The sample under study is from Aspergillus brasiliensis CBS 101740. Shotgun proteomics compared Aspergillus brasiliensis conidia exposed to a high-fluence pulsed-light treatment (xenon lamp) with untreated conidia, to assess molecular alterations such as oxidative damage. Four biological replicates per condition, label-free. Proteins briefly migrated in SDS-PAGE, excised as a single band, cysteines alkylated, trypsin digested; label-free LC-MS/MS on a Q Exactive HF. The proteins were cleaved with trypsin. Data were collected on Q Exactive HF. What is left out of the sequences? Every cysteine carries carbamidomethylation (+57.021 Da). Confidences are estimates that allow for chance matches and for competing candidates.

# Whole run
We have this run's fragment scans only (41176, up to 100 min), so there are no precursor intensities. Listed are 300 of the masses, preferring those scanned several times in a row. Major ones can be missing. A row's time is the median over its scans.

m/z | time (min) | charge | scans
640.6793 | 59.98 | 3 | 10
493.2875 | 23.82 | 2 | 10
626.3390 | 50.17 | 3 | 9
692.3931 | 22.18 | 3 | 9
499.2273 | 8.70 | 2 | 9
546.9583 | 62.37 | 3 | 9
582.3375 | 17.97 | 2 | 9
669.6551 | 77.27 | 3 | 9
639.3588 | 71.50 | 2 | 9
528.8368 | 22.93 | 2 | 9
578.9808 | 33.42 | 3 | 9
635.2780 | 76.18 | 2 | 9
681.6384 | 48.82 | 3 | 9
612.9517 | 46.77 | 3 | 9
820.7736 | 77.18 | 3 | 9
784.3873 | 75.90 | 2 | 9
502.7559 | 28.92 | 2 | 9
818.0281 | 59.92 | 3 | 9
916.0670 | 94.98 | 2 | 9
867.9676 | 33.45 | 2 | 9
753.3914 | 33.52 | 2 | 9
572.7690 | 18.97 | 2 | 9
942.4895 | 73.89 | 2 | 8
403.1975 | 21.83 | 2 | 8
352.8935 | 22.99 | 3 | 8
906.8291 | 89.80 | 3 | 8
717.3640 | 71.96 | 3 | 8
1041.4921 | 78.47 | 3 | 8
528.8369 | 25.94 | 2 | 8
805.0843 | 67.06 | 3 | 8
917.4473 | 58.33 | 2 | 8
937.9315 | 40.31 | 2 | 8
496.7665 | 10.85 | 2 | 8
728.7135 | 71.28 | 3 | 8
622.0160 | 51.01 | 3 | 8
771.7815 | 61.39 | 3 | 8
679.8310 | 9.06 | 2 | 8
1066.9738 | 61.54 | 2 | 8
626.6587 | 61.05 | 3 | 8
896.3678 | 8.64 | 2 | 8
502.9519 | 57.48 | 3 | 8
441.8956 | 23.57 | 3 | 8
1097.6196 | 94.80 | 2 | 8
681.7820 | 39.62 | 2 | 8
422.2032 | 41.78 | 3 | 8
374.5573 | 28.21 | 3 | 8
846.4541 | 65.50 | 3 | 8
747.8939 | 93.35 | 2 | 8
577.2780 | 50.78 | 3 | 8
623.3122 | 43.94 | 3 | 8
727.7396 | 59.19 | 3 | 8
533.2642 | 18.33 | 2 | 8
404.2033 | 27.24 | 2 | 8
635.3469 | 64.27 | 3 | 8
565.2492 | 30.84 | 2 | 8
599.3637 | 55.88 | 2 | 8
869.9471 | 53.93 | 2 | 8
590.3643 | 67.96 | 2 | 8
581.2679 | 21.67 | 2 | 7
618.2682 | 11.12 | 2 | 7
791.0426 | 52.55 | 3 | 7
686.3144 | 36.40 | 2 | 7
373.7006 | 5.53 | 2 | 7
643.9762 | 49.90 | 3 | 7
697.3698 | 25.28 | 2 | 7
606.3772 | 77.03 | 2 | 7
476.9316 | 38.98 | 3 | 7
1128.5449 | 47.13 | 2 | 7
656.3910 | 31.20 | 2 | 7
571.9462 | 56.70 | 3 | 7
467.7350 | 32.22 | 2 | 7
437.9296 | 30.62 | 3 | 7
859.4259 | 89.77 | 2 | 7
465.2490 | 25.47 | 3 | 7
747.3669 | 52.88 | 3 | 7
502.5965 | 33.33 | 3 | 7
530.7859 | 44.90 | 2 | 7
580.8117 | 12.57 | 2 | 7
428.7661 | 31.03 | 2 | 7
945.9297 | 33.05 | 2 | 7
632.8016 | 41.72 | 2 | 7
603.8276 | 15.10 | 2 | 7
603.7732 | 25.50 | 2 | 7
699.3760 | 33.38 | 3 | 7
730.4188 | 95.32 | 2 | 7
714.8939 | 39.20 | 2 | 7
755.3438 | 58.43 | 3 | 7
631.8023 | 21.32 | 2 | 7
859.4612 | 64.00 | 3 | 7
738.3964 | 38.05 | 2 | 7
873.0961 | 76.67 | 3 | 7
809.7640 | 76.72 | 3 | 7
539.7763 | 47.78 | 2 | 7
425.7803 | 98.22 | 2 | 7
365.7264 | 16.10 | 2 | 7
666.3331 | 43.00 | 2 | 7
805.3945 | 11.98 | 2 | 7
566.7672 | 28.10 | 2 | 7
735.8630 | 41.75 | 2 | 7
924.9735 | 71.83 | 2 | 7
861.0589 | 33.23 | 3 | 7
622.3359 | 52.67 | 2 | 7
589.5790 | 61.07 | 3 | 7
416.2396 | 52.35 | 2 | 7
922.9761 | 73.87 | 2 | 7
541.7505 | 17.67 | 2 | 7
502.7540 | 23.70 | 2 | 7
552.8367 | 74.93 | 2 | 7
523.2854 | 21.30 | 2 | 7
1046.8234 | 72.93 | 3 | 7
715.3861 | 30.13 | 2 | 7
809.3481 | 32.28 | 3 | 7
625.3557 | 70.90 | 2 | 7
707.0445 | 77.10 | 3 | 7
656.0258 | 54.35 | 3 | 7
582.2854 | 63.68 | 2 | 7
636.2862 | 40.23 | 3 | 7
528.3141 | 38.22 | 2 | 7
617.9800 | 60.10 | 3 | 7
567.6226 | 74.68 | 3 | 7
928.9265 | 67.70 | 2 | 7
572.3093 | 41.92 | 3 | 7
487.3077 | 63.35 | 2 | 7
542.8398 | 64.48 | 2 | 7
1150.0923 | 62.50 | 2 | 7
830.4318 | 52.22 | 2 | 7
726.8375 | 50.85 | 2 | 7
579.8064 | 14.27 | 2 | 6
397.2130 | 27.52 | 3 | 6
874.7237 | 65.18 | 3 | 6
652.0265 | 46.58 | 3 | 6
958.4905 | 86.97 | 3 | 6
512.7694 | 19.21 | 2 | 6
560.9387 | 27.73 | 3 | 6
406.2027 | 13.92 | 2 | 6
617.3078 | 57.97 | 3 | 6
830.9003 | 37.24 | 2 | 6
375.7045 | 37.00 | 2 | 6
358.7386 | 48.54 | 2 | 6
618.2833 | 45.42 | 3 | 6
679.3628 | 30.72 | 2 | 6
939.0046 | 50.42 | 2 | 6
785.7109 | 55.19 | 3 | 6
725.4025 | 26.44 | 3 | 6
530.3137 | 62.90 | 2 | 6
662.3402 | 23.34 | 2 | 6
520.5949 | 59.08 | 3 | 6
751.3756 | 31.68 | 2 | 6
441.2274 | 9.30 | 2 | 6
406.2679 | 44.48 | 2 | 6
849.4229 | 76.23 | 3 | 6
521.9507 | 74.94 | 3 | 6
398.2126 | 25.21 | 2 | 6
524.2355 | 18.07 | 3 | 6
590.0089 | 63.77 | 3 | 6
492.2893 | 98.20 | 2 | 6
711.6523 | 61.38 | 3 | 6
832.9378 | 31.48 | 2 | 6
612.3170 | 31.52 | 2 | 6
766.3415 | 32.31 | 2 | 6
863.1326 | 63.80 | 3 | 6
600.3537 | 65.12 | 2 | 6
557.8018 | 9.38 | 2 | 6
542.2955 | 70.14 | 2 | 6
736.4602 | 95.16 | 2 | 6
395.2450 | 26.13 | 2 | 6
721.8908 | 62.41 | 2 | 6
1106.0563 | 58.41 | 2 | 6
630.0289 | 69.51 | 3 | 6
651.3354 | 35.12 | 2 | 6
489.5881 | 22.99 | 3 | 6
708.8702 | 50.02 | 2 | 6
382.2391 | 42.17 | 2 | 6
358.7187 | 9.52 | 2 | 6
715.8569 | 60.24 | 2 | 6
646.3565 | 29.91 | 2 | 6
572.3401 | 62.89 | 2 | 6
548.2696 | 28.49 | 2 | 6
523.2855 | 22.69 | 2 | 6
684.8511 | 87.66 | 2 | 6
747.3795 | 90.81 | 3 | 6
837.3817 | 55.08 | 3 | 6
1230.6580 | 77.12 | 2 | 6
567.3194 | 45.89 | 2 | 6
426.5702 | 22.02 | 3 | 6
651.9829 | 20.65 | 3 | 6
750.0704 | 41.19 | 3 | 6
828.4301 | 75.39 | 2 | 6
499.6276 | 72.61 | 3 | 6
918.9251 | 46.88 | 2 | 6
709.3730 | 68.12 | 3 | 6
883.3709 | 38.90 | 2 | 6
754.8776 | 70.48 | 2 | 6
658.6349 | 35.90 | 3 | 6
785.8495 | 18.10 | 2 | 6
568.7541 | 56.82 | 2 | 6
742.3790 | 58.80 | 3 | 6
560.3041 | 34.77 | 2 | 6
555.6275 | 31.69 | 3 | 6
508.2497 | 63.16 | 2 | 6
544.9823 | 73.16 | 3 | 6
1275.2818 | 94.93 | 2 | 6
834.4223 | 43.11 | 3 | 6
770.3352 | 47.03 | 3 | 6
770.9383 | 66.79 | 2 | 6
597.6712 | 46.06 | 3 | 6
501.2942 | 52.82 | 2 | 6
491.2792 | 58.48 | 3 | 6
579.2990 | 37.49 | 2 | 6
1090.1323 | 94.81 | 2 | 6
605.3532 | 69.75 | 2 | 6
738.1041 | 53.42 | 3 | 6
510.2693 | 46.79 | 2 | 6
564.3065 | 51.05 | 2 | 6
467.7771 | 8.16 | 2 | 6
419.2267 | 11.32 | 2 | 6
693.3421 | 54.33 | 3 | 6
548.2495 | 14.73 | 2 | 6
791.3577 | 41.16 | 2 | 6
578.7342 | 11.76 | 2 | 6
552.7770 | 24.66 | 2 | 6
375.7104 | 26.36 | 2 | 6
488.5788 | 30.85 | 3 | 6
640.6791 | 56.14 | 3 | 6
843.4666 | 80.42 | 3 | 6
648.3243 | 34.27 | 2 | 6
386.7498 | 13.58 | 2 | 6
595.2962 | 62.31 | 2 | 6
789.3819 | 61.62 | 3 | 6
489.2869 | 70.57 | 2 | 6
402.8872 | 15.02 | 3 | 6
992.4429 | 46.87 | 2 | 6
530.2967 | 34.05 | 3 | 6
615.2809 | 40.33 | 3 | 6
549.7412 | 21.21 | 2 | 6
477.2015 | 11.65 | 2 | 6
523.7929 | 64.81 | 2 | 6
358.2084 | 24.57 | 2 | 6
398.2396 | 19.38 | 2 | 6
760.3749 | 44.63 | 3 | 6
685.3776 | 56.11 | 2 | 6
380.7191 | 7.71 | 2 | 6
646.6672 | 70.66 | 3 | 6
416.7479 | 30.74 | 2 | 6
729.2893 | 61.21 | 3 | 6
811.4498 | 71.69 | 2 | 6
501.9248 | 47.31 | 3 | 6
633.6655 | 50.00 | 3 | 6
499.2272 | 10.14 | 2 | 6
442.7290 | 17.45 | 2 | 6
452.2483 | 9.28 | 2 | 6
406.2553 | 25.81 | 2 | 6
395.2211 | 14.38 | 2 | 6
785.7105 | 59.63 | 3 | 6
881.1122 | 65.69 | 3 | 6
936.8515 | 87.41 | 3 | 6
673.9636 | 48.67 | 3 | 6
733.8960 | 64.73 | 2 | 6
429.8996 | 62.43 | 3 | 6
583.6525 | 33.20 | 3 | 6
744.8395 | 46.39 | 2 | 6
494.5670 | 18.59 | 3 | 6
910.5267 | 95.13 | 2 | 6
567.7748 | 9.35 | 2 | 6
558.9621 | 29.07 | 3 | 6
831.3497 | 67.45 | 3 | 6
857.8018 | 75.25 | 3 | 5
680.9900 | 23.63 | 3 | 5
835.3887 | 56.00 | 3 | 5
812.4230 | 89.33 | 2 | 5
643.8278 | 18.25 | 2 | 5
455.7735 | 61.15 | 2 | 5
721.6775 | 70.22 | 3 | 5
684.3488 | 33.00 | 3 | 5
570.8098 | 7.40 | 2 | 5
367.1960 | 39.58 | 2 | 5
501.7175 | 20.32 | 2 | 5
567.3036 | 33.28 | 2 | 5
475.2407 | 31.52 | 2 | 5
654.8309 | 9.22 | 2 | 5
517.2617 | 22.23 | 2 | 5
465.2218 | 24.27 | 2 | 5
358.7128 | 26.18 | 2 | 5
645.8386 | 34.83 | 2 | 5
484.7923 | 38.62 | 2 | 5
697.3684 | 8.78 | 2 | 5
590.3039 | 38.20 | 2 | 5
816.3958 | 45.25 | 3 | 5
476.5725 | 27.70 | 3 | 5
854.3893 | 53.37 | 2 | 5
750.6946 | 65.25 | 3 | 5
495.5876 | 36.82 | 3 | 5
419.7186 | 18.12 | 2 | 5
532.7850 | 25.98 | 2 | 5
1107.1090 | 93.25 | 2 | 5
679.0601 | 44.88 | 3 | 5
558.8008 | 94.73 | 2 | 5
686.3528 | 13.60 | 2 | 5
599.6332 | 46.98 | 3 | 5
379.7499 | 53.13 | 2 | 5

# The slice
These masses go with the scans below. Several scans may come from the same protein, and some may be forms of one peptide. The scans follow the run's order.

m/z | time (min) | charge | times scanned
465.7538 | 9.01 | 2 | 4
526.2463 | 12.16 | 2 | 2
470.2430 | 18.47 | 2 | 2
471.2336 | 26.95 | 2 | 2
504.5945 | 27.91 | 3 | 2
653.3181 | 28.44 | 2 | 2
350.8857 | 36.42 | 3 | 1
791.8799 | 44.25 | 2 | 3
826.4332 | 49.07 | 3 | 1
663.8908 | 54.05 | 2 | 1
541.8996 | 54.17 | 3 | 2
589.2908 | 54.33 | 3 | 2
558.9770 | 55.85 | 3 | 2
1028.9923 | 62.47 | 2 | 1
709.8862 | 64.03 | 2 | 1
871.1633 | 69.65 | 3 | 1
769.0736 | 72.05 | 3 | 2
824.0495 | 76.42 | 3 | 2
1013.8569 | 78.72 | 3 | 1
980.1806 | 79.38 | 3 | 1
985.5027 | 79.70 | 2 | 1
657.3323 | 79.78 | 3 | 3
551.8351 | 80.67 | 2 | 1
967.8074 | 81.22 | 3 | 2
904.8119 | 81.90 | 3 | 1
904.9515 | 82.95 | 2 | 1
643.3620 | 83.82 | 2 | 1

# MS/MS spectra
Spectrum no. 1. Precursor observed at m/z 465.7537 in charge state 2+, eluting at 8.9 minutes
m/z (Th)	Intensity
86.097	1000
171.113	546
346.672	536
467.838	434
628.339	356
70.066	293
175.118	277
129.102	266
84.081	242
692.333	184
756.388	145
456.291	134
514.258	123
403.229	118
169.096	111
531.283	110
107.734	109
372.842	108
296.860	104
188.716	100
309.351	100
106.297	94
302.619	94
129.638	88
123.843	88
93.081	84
Ion assignments: none made
Sequence: unknown

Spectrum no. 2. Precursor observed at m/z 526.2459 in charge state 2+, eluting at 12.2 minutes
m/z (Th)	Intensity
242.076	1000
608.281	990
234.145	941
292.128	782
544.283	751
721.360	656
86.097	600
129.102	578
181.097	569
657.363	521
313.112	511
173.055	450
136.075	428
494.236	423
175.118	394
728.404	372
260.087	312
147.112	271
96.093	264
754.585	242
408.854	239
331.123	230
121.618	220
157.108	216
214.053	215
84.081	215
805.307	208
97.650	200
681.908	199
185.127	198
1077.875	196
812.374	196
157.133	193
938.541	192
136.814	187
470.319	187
Ion assignments: 175.118 -> y1 +R; 494.236 -> y4 +TM[+15.9949]A; 608.281 -> y5 +N; 721.360 -> y6 +L; 173.055 -> b2 +DG; 260.087 -> b3 +S; 331.123 -> b4 +A; 157.108 -> y1-H2O; 544.283 -> y5-CH4SO; 657.363 -> y6-CH4SO; 728.404 -> y7-CH4SO; 242.076 -> b3-H2O; 313.112 -> b4-H2O; 86.097 -> imm. L/I
Sequence: DGSALNTM[+15.9949]AR (99%)

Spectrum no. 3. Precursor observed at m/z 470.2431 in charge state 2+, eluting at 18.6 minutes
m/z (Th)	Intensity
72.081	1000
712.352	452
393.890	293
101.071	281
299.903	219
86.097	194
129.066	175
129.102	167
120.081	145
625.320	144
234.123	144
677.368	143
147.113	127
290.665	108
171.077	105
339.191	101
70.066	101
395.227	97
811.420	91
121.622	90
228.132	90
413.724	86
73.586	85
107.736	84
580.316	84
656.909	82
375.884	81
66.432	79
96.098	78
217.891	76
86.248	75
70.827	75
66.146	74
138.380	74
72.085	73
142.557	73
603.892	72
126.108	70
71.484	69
Ion assignments: 147.113 -> y1 +K; 395.227 -> y3 +TF; 625.320 -> y5 +TE; 712.352 -> y6 +S; 811.420 -> y7 +V; 129.066 -> b2 +GA; 228.132 -> b3 +V; 129.102 -> y1-H2O; 101.071 -> a2; 72.081 -> imm. V; 120.081 -> imm. F
Sequence: GAVSTETFK (99%)

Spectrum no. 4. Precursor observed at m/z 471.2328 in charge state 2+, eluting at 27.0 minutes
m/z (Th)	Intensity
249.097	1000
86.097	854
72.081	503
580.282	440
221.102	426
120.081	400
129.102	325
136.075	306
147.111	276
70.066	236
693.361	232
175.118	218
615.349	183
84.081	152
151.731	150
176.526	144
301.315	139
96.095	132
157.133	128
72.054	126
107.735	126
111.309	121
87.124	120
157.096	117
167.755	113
Ion assignments: 175.118 -> y1 +R; 580.282 -> y5; 693.361 -> y6 +I; 249.097 -> b2 +[-17.0265]-QH; 221.102 -> a2; 86.097 -> imm. L/I; 120.081 -> imm. F
Sequence: [-17.0265]-QHIGNFSR (90%)

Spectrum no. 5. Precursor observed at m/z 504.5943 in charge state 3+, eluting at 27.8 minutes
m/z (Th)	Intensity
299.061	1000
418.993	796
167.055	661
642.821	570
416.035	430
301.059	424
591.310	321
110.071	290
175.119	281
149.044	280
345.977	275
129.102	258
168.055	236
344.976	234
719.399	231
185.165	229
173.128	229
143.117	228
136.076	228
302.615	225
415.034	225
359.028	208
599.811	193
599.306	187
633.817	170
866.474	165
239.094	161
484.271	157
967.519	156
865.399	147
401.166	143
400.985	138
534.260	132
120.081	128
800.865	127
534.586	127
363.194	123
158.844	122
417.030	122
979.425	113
Ion assignments: 175.119 -> y1 +R; 363.194 -> y3 +ST; 591.310 -> y5 +EV; 719.399 -> y6 +K; 866.474 -> y7 +F; 967.519 -> y8 +T; 484.271 -> y8++; 599.306 -> y10++ +TE; 642.821 -> y11++ +S; 633.817 -> y11-H2O++; 120.081 -> imm. F; 599.811 -> y10++ M+1
Sequence: GAVSTETFKEVSTR (99%)

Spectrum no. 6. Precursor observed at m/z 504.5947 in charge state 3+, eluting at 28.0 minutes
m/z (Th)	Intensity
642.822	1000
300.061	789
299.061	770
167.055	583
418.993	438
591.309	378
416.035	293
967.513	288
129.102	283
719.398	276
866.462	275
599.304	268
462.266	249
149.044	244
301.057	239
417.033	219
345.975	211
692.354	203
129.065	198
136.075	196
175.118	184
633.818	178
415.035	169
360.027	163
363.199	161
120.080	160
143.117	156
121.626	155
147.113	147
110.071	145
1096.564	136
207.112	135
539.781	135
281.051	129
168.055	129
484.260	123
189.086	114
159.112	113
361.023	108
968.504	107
Same precursor as scan 5 and at about the same time. The peaks in common include that scan's y3, y5, y6, y7, y8, y8++, y10++ and y11++.
Ion assignments: 175.118 -> y1 +R; 363.199 -> y3 +ST; 462.266 -> y4 +V; 591.309 -> y5 +E; 719.398 -> y6 +K; 866.462 -> y7 +F; 967.513 -> y8 +T; 484.260 -> y8++; 1096.564 -> y9 +E; 599.304 -> y10++ +T; 642.822 -> y11++ +S; 692.354 -> y12++ +V; 129.065 -> b2 +GA; 539.781 -> y9-H2O++; 633.818 -> y11-H2O++; 189.086 -> int ST; 120.080 -> imm. F
Sequence: GAVSTETFKEVSTR (99%)

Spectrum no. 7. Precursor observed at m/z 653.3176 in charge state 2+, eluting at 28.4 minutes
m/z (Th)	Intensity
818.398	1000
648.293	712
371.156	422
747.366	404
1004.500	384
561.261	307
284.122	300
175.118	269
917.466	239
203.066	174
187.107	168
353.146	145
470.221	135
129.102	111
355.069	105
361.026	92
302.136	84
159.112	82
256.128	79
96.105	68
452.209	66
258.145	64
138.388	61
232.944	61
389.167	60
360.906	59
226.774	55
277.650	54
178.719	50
Ion assignments: 175.118 -> y1 +R; 561.261 -> y5; 648.293 -> y6 +S; 747.366 -> y7 +V; 818.398 -> y8 +A; 917.466 -> y9 +V; 1004.500 -> y10 +S; 203.066 -> b2 +DS; 302.136 -> b3 +V; 389.167 -> b4 +S; 284.122 -> b3-H2O; 371.156 -> b4-H2O; 470.221 -> b5-H2O; 159.112 -> int SV-CO; 187.107 -> int SV; 258.145 -> int SVA
Sequence: DSVSVAVSPSSDR (99%)

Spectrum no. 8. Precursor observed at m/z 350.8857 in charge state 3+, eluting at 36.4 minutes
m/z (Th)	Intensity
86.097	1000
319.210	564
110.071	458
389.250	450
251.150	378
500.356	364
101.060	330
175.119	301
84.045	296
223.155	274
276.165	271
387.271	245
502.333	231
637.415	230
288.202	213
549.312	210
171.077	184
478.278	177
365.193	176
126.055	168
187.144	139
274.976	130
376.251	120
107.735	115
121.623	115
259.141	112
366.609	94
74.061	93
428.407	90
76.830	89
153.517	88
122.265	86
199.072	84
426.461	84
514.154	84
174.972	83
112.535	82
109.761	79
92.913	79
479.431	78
Ion assignments: 175.119 -> y1 +R; 276.165 -> y2 +T; 389.250 -> y3 +I; 502.333 -> y4 +I; 251.150 -> b2 +HL; 365.193 -> b4 +GG; 478.278 -> b5 +L; 549.312 -> b6 +A; 259.141 -> y2-NH3; 223.155 -> a2; 74.061 -> imm. T; 86.097 -> imm. L/I; 110.071 -> imm. H
Sequence: HLGGLAIITR (99%)

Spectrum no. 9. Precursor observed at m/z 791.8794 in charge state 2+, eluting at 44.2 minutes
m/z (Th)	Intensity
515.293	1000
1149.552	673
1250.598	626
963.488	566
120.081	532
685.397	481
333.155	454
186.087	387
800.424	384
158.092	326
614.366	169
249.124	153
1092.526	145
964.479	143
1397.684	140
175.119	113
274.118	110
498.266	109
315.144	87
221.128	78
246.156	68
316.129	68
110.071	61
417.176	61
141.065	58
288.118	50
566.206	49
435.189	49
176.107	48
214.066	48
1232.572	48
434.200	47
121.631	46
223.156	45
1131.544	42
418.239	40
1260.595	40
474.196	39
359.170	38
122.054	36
Ion assignments: 175.119 -> y1 +R; 246.156 -> y2 +A; 418.239 -> y4 +AT; 515.293 -> y5 +P; 614.366 -> y6 +V; 685.397 -> y7 +A; 800.424 -> y8 +D; 963.488 -> y9 +Y; 1092.526 -> y10 +E; 1149.552 -> y11 +G; 1250.598 -> y12 +T; 186.087 -> b2 +NA; 333.155 -> b3 +F; 434.200 -> b4 +T; 498.266 -> y5-NH3; 1131.544 -> y11-H2O; 315.144 -> b3-H2O; 316.129 -> b3-NH3; 417.176 -> b4-NH3; 474.196 -> b5-NH3; 158.092 -> a2; 221.128 -> int FT-CO; 249.124 -> int FT; 288.118 -> int TGE; 435.189 -> int FTGE; 120.081 -> imm. F
Sequence: NAFTGEYDAVPATAR (99%)

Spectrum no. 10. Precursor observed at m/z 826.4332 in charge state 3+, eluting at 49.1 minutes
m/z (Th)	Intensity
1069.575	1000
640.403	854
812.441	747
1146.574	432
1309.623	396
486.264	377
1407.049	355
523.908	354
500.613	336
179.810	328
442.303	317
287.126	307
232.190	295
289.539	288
Ion assignments: 442.303 -> y4; 640.403 -> y6 +PT; 812.441 -> y8 +GD; 1069.575 -> y11 +GTV; 1146.574 -> b10; 1309.623 -> b11 +Y
Sequence: KLDKDGNEVFYVGTVGDPTPVVK (90%)

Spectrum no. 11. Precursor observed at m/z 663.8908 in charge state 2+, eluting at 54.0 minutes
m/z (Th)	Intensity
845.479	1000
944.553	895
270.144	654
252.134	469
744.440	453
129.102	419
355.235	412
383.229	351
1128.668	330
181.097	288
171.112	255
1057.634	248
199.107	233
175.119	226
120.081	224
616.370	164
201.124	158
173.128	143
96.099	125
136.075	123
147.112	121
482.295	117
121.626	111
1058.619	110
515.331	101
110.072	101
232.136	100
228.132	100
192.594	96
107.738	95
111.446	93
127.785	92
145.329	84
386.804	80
Ion assignments: 175.119 -> y1 +R; 232.136 -> y2 +G; 515.331 -> y5 +GIL; 616.370 -> y6 +T; 744.440 -> y8 +GA; 845.479 -> y9 +T; 944.553 -> y10 +V; 1057.634 -> y11 +I; 1128.668 -> y12 +A; 199.107 -> b2 +PT; 270.144 -> b3 +A; 383.229 -> b4 +I; 482.295 -> b5 +V; 181.097 -> b2-H2O; 252.134 -> b3-H2O; 171.112 -> a2; 355.235 -> a4; 173.128 -> int VT-CO; 201.124 -> int VT
Sequence: PTAIVTGATGILGR (99%)

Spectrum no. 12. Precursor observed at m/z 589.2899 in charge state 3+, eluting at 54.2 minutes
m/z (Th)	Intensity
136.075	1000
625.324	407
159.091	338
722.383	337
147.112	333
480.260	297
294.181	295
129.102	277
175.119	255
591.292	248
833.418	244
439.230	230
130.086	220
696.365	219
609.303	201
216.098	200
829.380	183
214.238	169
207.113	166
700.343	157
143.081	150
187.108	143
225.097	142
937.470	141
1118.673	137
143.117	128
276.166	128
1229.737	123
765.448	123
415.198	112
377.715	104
Ion assignments: 147.112 -> y1 +K; 294.181 -> y2 +F; 480.260 -> y3 +W; 609.303 -> y4 +E; 722.383 -> y5 +I; 937.470 -> y7 +SQ; 439.230 -> b4; 700.343 -> b6 +FN; 829.380 -> b7 +E; 415.198 -> b7++; 129.102 -> y1-H2O; 130.086 -> y1-NH3; 591.292 -> y4-H2O; 833.418 -> y6-NH3; 216.098 -> int SQ; 225.097 -> int SH; 159.091 -> imm. W
Sequence: LSHTFNESQIEWFK (99%)

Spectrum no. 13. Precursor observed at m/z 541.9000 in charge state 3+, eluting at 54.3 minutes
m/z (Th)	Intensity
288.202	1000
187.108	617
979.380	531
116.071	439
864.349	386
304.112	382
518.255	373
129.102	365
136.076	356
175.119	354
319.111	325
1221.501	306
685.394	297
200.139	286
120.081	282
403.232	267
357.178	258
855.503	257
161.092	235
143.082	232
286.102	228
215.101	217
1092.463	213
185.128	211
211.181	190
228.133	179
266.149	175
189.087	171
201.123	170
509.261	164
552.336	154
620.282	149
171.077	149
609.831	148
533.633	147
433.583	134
Ion assignments: none made
Sequence: no confident match

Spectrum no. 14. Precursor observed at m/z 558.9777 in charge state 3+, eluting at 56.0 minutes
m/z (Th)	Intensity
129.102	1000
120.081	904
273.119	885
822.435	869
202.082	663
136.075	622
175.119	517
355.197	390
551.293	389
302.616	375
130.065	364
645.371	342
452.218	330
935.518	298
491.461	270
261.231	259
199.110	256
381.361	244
Ion assignments: 175.119 -> y1 +R; 452.218 -> y3 +NY; 551.293 -> y4 +V; 822.435 -> y7 +SAL; 935.518 -> y8 +I; 645.371 -> y11++ +PEK; 202.082 -> b2 +SN; 273.119 -> b3 +A; 355.197 -> int PEK; 136.075 -> imm. Y
Sequence: SNALPEKISALVNYR (99%)

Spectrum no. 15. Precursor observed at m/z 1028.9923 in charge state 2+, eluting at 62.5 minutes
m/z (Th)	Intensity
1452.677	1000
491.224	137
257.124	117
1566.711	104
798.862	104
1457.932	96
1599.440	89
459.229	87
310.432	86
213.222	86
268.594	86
Ion assignments: 1452.677 -> y13; 257.124 -> b3 +GAQ; 491.224 -> b5 +YA
Sequence: GAQYALPANSVCYIGCVGR via the M+1 peak (60%); anything else (40%)

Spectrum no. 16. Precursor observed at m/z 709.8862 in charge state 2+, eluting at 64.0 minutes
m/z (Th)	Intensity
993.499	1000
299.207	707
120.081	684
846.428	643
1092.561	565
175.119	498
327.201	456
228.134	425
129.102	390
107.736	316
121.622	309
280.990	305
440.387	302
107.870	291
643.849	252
Ion assignments: 175.119 -> y1 +R; 846.428 -> y8; 993.499 -> y9 +F; 1092.561 -> y10 +V; 228.134 -> b3 +LGG; 327.201 -> b4 +V; 299.207 -> a4; 120.081 -> imm. F
Sequence: LGGVVFGSDLVAER (90%)

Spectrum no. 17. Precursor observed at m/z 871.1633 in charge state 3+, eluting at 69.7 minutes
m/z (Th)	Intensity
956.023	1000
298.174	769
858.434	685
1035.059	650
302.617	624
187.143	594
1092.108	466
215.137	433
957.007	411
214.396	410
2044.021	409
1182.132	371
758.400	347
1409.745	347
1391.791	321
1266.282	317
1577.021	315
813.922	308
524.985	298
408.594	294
Ion assignments: 956.023 -> y17++; 1035.059 -> y19++ +SA; 215.137 -> b2 +LT; 298.174 -> b3-H2O; 187.143 -> a2
Sequence: LTTILSAPTLTAADKQQIVQELQK via the M+1 peak (60%); anything else (40%)

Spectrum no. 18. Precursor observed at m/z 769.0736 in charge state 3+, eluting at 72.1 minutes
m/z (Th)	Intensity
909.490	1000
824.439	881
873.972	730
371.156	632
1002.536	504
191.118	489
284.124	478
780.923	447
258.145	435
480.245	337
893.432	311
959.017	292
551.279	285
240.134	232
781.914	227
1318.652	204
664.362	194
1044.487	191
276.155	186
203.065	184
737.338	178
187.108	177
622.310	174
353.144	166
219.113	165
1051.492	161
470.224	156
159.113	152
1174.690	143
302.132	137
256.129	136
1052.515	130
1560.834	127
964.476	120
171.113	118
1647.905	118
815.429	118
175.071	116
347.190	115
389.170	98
Against scan 7, this peptide measures about 999.58 Da heavier. Shared peaks include scan 7's b2, b3 and b4. Shifted by that mass: that scan's y1 to 1174.690 (y10 here), y5 to 1560.834 (y14 here).
Ion assignments: 276.155 -> y2 +EK; 480.245 -> y4 +GF; 551.279 -> y5 +A; 664.362 -> y6 +L; 1174.690 -> y10; 1560.834 -> y14; 780.923 -> y14++; 824.439 -> y15++ +S; 873.972 -> y16++ +V; 909.490 -> y17++ +A; 959.017 -> y18++ +V; 1002.536 -> y19++ +S; 203.065 -> b2 +DS; 302.132 -> b3 +V; 389.170 -> b4 +S; 258.145 -> y2-H2O; 815.429 -> y15-H2O++; 284.124 -> b3-H2O; 371.156 -> b4-H2O; 470.224 -> b5-H2O; 175.071 -> a2; 159.113 -> int SV-CO; 171.113 -> int VA; 187.108 -> int SV
Sequence: DSVSVAVSPSSDRLQILAGFEK (99%)

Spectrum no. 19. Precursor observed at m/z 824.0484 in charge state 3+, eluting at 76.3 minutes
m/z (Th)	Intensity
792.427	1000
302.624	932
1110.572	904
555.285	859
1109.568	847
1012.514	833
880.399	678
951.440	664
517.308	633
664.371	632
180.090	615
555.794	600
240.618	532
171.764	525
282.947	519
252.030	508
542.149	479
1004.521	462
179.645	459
Ion assignments: none made
Sequence: no confident match

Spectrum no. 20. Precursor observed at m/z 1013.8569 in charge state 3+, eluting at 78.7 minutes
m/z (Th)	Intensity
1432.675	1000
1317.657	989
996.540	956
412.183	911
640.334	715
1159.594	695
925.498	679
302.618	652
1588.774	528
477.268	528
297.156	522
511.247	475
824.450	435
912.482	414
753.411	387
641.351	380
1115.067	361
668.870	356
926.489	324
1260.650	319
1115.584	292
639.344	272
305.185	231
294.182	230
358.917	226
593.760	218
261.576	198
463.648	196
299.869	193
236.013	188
Ion assignments: 305.185 -> y3 +SAK; 477.268 -> y5 +TA; 640.334 -> y6 +Y; 753.411 -> y7 +L; 824.450 -> y8 +A; 925.498 -> y9 +T; 996.540 -> y10 +A; 1159.594 -> y11 +Y; 1260.650 -> y12 +T; 1317.657 -> y13 +G; 1432.675 -> y14 +D; 1588.774 -> y16 +GV; 1115.067 -> y22++; 294.182 -> int PPV; 297.156 -> int PAQ; 412.183 -> int PAQD; 511.247 -> int PAQDV; 639.344 -> int PAQDVK
Sequence: ATPAQDVKPPVSLFGVDGTYATALYTASAK (90%)

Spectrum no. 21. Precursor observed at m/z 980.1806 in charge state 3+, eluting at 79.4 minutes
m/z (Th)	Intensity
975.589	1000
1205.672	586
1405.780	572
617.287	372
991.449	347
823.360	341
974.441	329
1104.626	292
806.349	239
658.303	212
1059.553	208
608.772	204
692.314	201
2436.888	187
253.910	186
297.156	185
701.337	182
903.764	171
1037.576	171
Ion assignments: 975.589 -> y9; 1104.626 -> y10 +E; 1205.672 -> y11 +T; 1405.780 -> y13 +SL; 823.360 -> b7; 991.449 -> b9 +PA; 617.287 -> b11++ +QN; 806.349 -> b7-NH3; 974.441 -> b9-NH3; 608.772 -> b11-NH3++; 658.303 -> b12-NH3++; 701.337 -> b13-H2O++; 297.156 -> int PAQ
Sequence: QHTNVENPAQNVSISLTEPVALTFSLK via the M+1 peak (80%); QHTNVENPAQN[+0.9840]VSISLTEPVALTFSLK (5%); anything else (15%)
The extra dalton could be deamidation or an isotope peak.

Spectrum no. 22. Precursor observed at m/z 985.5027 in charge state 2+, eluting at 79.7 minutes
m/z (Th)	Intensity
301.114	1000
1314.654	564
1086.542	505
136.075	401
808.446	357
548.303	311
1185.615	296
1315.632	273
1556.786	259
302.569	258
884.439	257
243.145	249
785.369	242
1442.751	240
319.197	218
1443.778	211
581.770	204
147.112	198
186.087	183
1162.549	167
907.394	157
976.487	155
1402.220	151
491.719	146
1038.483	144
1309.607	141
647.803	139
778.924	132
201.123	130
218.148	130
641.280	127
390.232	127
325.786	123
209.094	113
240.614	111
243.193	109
Ion assignments: 147.112 -> y1 +K; 218.148 -> y2 +A; 319.197 -> y3 +T; 390.232 -> y4 +A; 548.303 -> y6 +AS; 808.446 -> y8 +FL; 1086.542 -> y10 +YD; 1185.615 -> y11 +V; 1314.654 -> y12 +E; 1442.751 -> y13 +K; 1556.786 -> y14 +N; 186.087 -> b2 +AN; 301.114 -> b3 +D; 785.369 -> b7; 884.439 -> b8 +V; 1162.549 -> b10 +YD; 581.770 -> b10++; 1309.607 -> b11 +F; 201.123 -> y2-NH3; 976.487 -> prec-H2O++; 243.145 -> int NK; 136.075 -> imm. Y
Sequence: ANDINKEVYDFLASATAK (90%)

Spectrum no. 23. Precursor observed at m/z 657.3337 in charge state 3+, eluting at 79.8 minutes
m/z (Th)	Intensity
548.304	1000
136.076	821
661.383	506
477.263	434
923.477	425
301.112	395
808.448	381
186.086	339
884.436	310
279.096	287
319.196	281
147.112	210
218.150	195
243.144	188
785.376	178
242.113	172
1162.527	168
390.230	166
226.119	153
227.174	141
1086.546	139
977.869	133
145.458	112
Same neutral mass as scan 22, at another charge and at about the same time. Shared peaks include scan 22's b10, y1, y2, y3, y4, y6, y8 and y10.
Ion assignments: 147.112 -> y1 +K; 218.150 -> y2 +A; 319.196 -> y3 +T; 390.230 -> y4 +A; 477.263 -> y5 +S; 548.304 -> y6 +A; 661.383 -> y7 +L; 808.448 -> y8 +F; 923.477 -> y9 +D; 1086.546 -> y10 +Y; 186.086 -> b2 +AN; 301.112 -> b3 +D; 785.376 -> b7; 884.436 -> b8 +V; 1162.527 -> b10 +YD; 243.144 -> int NK; 279.096 -> int YD; 136.076 -> imm. Y
Sequence: ANDINKEVYDFLASATAK (99%)

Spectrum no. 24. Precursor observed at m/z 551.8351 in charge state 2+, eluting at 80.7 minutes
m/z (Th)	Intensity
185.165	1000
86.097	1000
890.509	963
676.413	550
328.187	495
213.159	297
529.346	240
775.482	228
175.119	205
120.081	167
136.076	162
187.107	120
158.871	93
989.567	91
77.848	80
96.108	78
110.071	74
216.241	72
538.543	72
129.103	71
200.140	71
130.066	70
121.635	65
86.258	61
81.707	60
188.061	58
Ion assignments: 175.119 -> y1 +R; 529.346 -> y5; 676.413 -> y6 +F; 775.482 -> y7 +V; 890.509 -> y8 +D; 213.159 -> b2 +LV; 328.187 -> b3 +D; 185.165 -> a2; 86.097 -> imm. L/I; 120.081 -> imm. F
Sequence: LVDVFAALVR (99%)

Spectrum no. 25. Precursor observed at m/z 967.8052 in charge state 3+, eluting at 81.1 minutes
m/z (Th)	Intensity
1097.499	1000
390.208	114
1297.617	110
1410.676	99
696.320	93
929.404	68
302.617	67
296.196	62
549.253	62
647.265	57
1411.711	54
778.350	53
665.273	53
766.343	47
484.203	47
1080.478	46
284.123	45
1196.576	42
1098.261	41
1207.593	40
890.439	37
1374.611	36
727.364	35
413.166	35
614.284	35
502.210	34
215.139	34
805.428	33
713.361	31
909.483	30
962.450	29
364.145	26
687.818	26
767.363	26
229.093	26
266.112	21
Ion assignments: none made
Sequence: none found

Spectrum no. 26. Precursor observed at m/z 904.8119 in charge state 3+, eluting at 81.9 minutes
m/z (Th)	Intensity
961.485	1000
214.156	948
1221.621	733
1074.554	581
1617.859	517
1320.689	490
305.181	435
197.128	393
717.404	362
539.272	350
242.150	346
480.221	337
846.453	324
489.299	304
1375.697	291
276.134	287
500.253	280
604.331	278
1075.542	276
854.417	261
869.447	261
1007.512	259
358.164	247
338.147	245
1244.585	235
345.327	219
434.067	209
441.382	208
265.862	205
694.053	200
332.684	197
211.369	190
Ion assignments: 305.181 -> y3 +GTK; 489.299 -> y5 +AI; 604.331 -> y6 +D; 717.404 -> y7 +I; 846.453 -> y8 +E; 961.485 -> y9 +D; 1074.554 -> y10 +I; 1221.621 -> y11 +F; 1320.689 -> y12 +V; 1617.859 -> y15 +PSI; 242.150 -> b2 +QI; 500.253 -> b4-NH3; 869.447 -> b8-H2O; 1007.512 -> b9-NH3; 539.272 -> b10-H2O++; 1375.697 -> b13-NH3; 214.156 -> a2; 276.134 -> int FQ
Sequence: QIFQVAAEHAPSIVFIDEIDAIGTK (90%)

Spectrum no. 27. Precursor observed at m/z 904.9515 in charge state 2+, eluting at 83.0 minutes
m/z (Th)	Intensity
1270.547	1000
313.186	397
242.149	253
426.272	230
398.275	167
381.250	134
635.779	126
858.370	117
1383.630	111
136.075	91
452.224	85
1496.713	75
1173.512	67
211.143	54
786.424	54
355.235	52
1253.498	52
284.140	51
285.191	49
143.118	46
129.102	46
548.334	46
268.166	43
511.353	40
Ion assignments: 452.224 -> y3 +YNR; 858.370 -> y7; 1270.547 -> y10 +PWE; 635.779 -> y10++; 1383.630 -> y11 +I; 1496.713 -> y12 +I; 242.149 -> b3 +GLA; 313.186 -> b4 +A; 426.272 -> b5 +I; 143.118 -> a2; 285.191 -> a4; 398.275 -> a5; 211.143 -> int IP; 284.140 -> int PW; 136.075 -> imm. Y
Sequence: GLAAIIPWEGFSDYNR (90%)

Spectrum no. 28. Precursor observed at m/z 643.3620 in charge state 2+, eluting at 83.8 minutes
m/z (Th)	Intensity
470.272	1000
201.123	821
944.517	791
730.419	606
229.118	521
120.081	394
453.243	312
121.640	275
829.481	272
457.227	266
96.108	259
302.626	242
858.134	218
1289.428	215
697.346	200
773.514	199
Ion assignments: none made
Sequence: none found

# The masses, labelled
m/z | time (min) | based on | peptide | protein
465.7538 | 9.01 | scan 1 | unassigned | -
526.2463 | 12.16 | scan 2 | DGSALNTM[+15.9949]AR | Aconitate hydratase, mitochondrial (A0A1L9UNG2)
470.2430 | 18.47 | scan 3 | GAVSTETFK | 60S ribosomal protein L27 (A0A1L9UG51)
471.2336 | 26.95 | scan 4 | [-17.0265]-QHIGNFSR | Aconitate hydratase, mitochondrial (A0A1L9UNG2)
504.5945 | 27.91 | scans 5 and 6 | GAVSTETFKEVSTR | 60S ribosomal protein L27 (A0A1L9UG51)
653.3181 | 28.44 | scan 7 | DSVSVAVSPSSDR | Aconitate hydratase, mitochondrial (A0A1L9UNG2)
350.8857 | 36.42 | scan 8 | HLGGLAIITR | Aconitate hydratase, mitochondrial (A0A1L9UNG2)
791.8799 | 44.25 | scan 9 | NAFTGEYDAVPATAR | Aconitate hydratase, mitochondrial (A0A1L9UNG2)
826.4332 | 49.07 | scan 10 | KLDKDGNEVFYVGTVGDPTPVVK | Xaa-Pro dipeptidyl-peptidase C-terminal domain-containing protein (A0A1L9UYB3)
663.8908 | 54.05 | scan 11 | PTAIVTGATGILGR | PRISE-like Rossmann-fold domain-containing protein (A0A1L9UXZ7)
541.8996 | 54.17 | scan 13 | unassigned | -
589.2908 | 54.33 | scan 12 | LSHTFNESQIEWFK | Aconitate hydratase, mitochondrial (A0A1L9UNG2)
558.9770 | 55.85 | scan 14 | SNALPEKISALVNYR | Peptidase M20 dimerisation domain-containing protein (A0A1L9UV00)
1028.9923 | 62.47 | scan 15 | GAQYALPANSVCYIGCVGR via the M+1 peak (uncertain) | Adenosine kinase (A0A1L9UAH6), if the peptide is right
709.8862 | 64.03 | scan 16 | LGGVVFGSDLVAER | Non-repetitive nucleoporin (A0A1L9UL06)
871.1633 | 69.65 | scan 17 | LTTILSAPTLTAADKQQIVQELQK via the M+1 peak (uncertain) | ATP synthase subunit 5, mitochondrial (A0A1L9UXC3), if the peptide is right
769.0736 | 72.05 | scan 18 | DSVSVAVSPSSDRLQILAGFEK | Aconitate hydratase, mitochondrial (A0A1L9UNG2)
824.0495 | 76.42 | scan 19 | unassigned | -
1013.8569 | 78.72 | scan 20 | ATPAQDVKPPVSLFGVDGTYATALYTASAK | ATP synthase subunit 5, mitochondrial (A0A1L9UXC3)
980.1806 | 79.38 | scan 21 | QHTNVENPAQNVSISLTEPVALTFSLK via the M+1 peak (uncertain) | DNA sliding clamp PCNA (A0A1L9UTZ1)
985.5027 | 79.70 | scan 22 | ANDINKEVYDFLASATAK | Aconitate hydratase, mitochondrial (A0A1L9UNG2)
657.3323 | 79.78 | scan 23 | ANDINKEVYDFLASATAK | Aconitate hydratase, mitochondrial (A0A1L9UNG2)
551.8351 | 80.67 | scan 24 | LVDVFAALVR | Non-repetitive nucleoporin (A0A1L9UL06)
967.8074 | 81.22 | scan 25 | unassigned | -
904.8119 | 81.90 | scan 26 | QIFQVAAEHAPSIVFIDEIDAIGTK | 26S proteasome regulatory subunit 4 homolog (A0A1L9UAB2)
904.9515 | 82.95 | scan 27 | GLAAIIPWEGFSDYNR | Xaa-Pro dipeptidyl-peptidase C-terminal domain-containing protein (A0A1L9UYB3)
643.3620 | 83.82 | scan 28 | unassigned | -

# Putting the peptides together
- Scans 2, 4, 7, 8, 9, 12, 18, 22 and 23: 8 peptides of Aconitate hydratase, mitochondrial (ASPBRDRAFT_40905, A0A1L9UNG2). These scans cover residues 124-141, 294-301, 533-554, 615-629, 661-670 and 734-757 of its 760 residues.
- Scans 3, 5 and 6: 2 peptides of 60S ribosomal protein L27 (ASPBRDRAFT_31532, A0A1L9UG51). These scans cover residues 90-103 of its 132 residues.
- Scans 10 and 27: 2 peptides of Xaa-Pro dipeptidyl-peptidase C-terminal domain-containing protein (ASPBRDRAFT_39116, A0A1L9UYB3). These scans cover residues 169-184 and 449-471 of its 582 residues.
- Scans 16 and 24: 2 peptides of Non-repetitive nucleoporin (ASPBRDRAFT_29283, A0A1L9UL06). These scans cover residues 573-582 and 1316-1329 of its 1362 residues.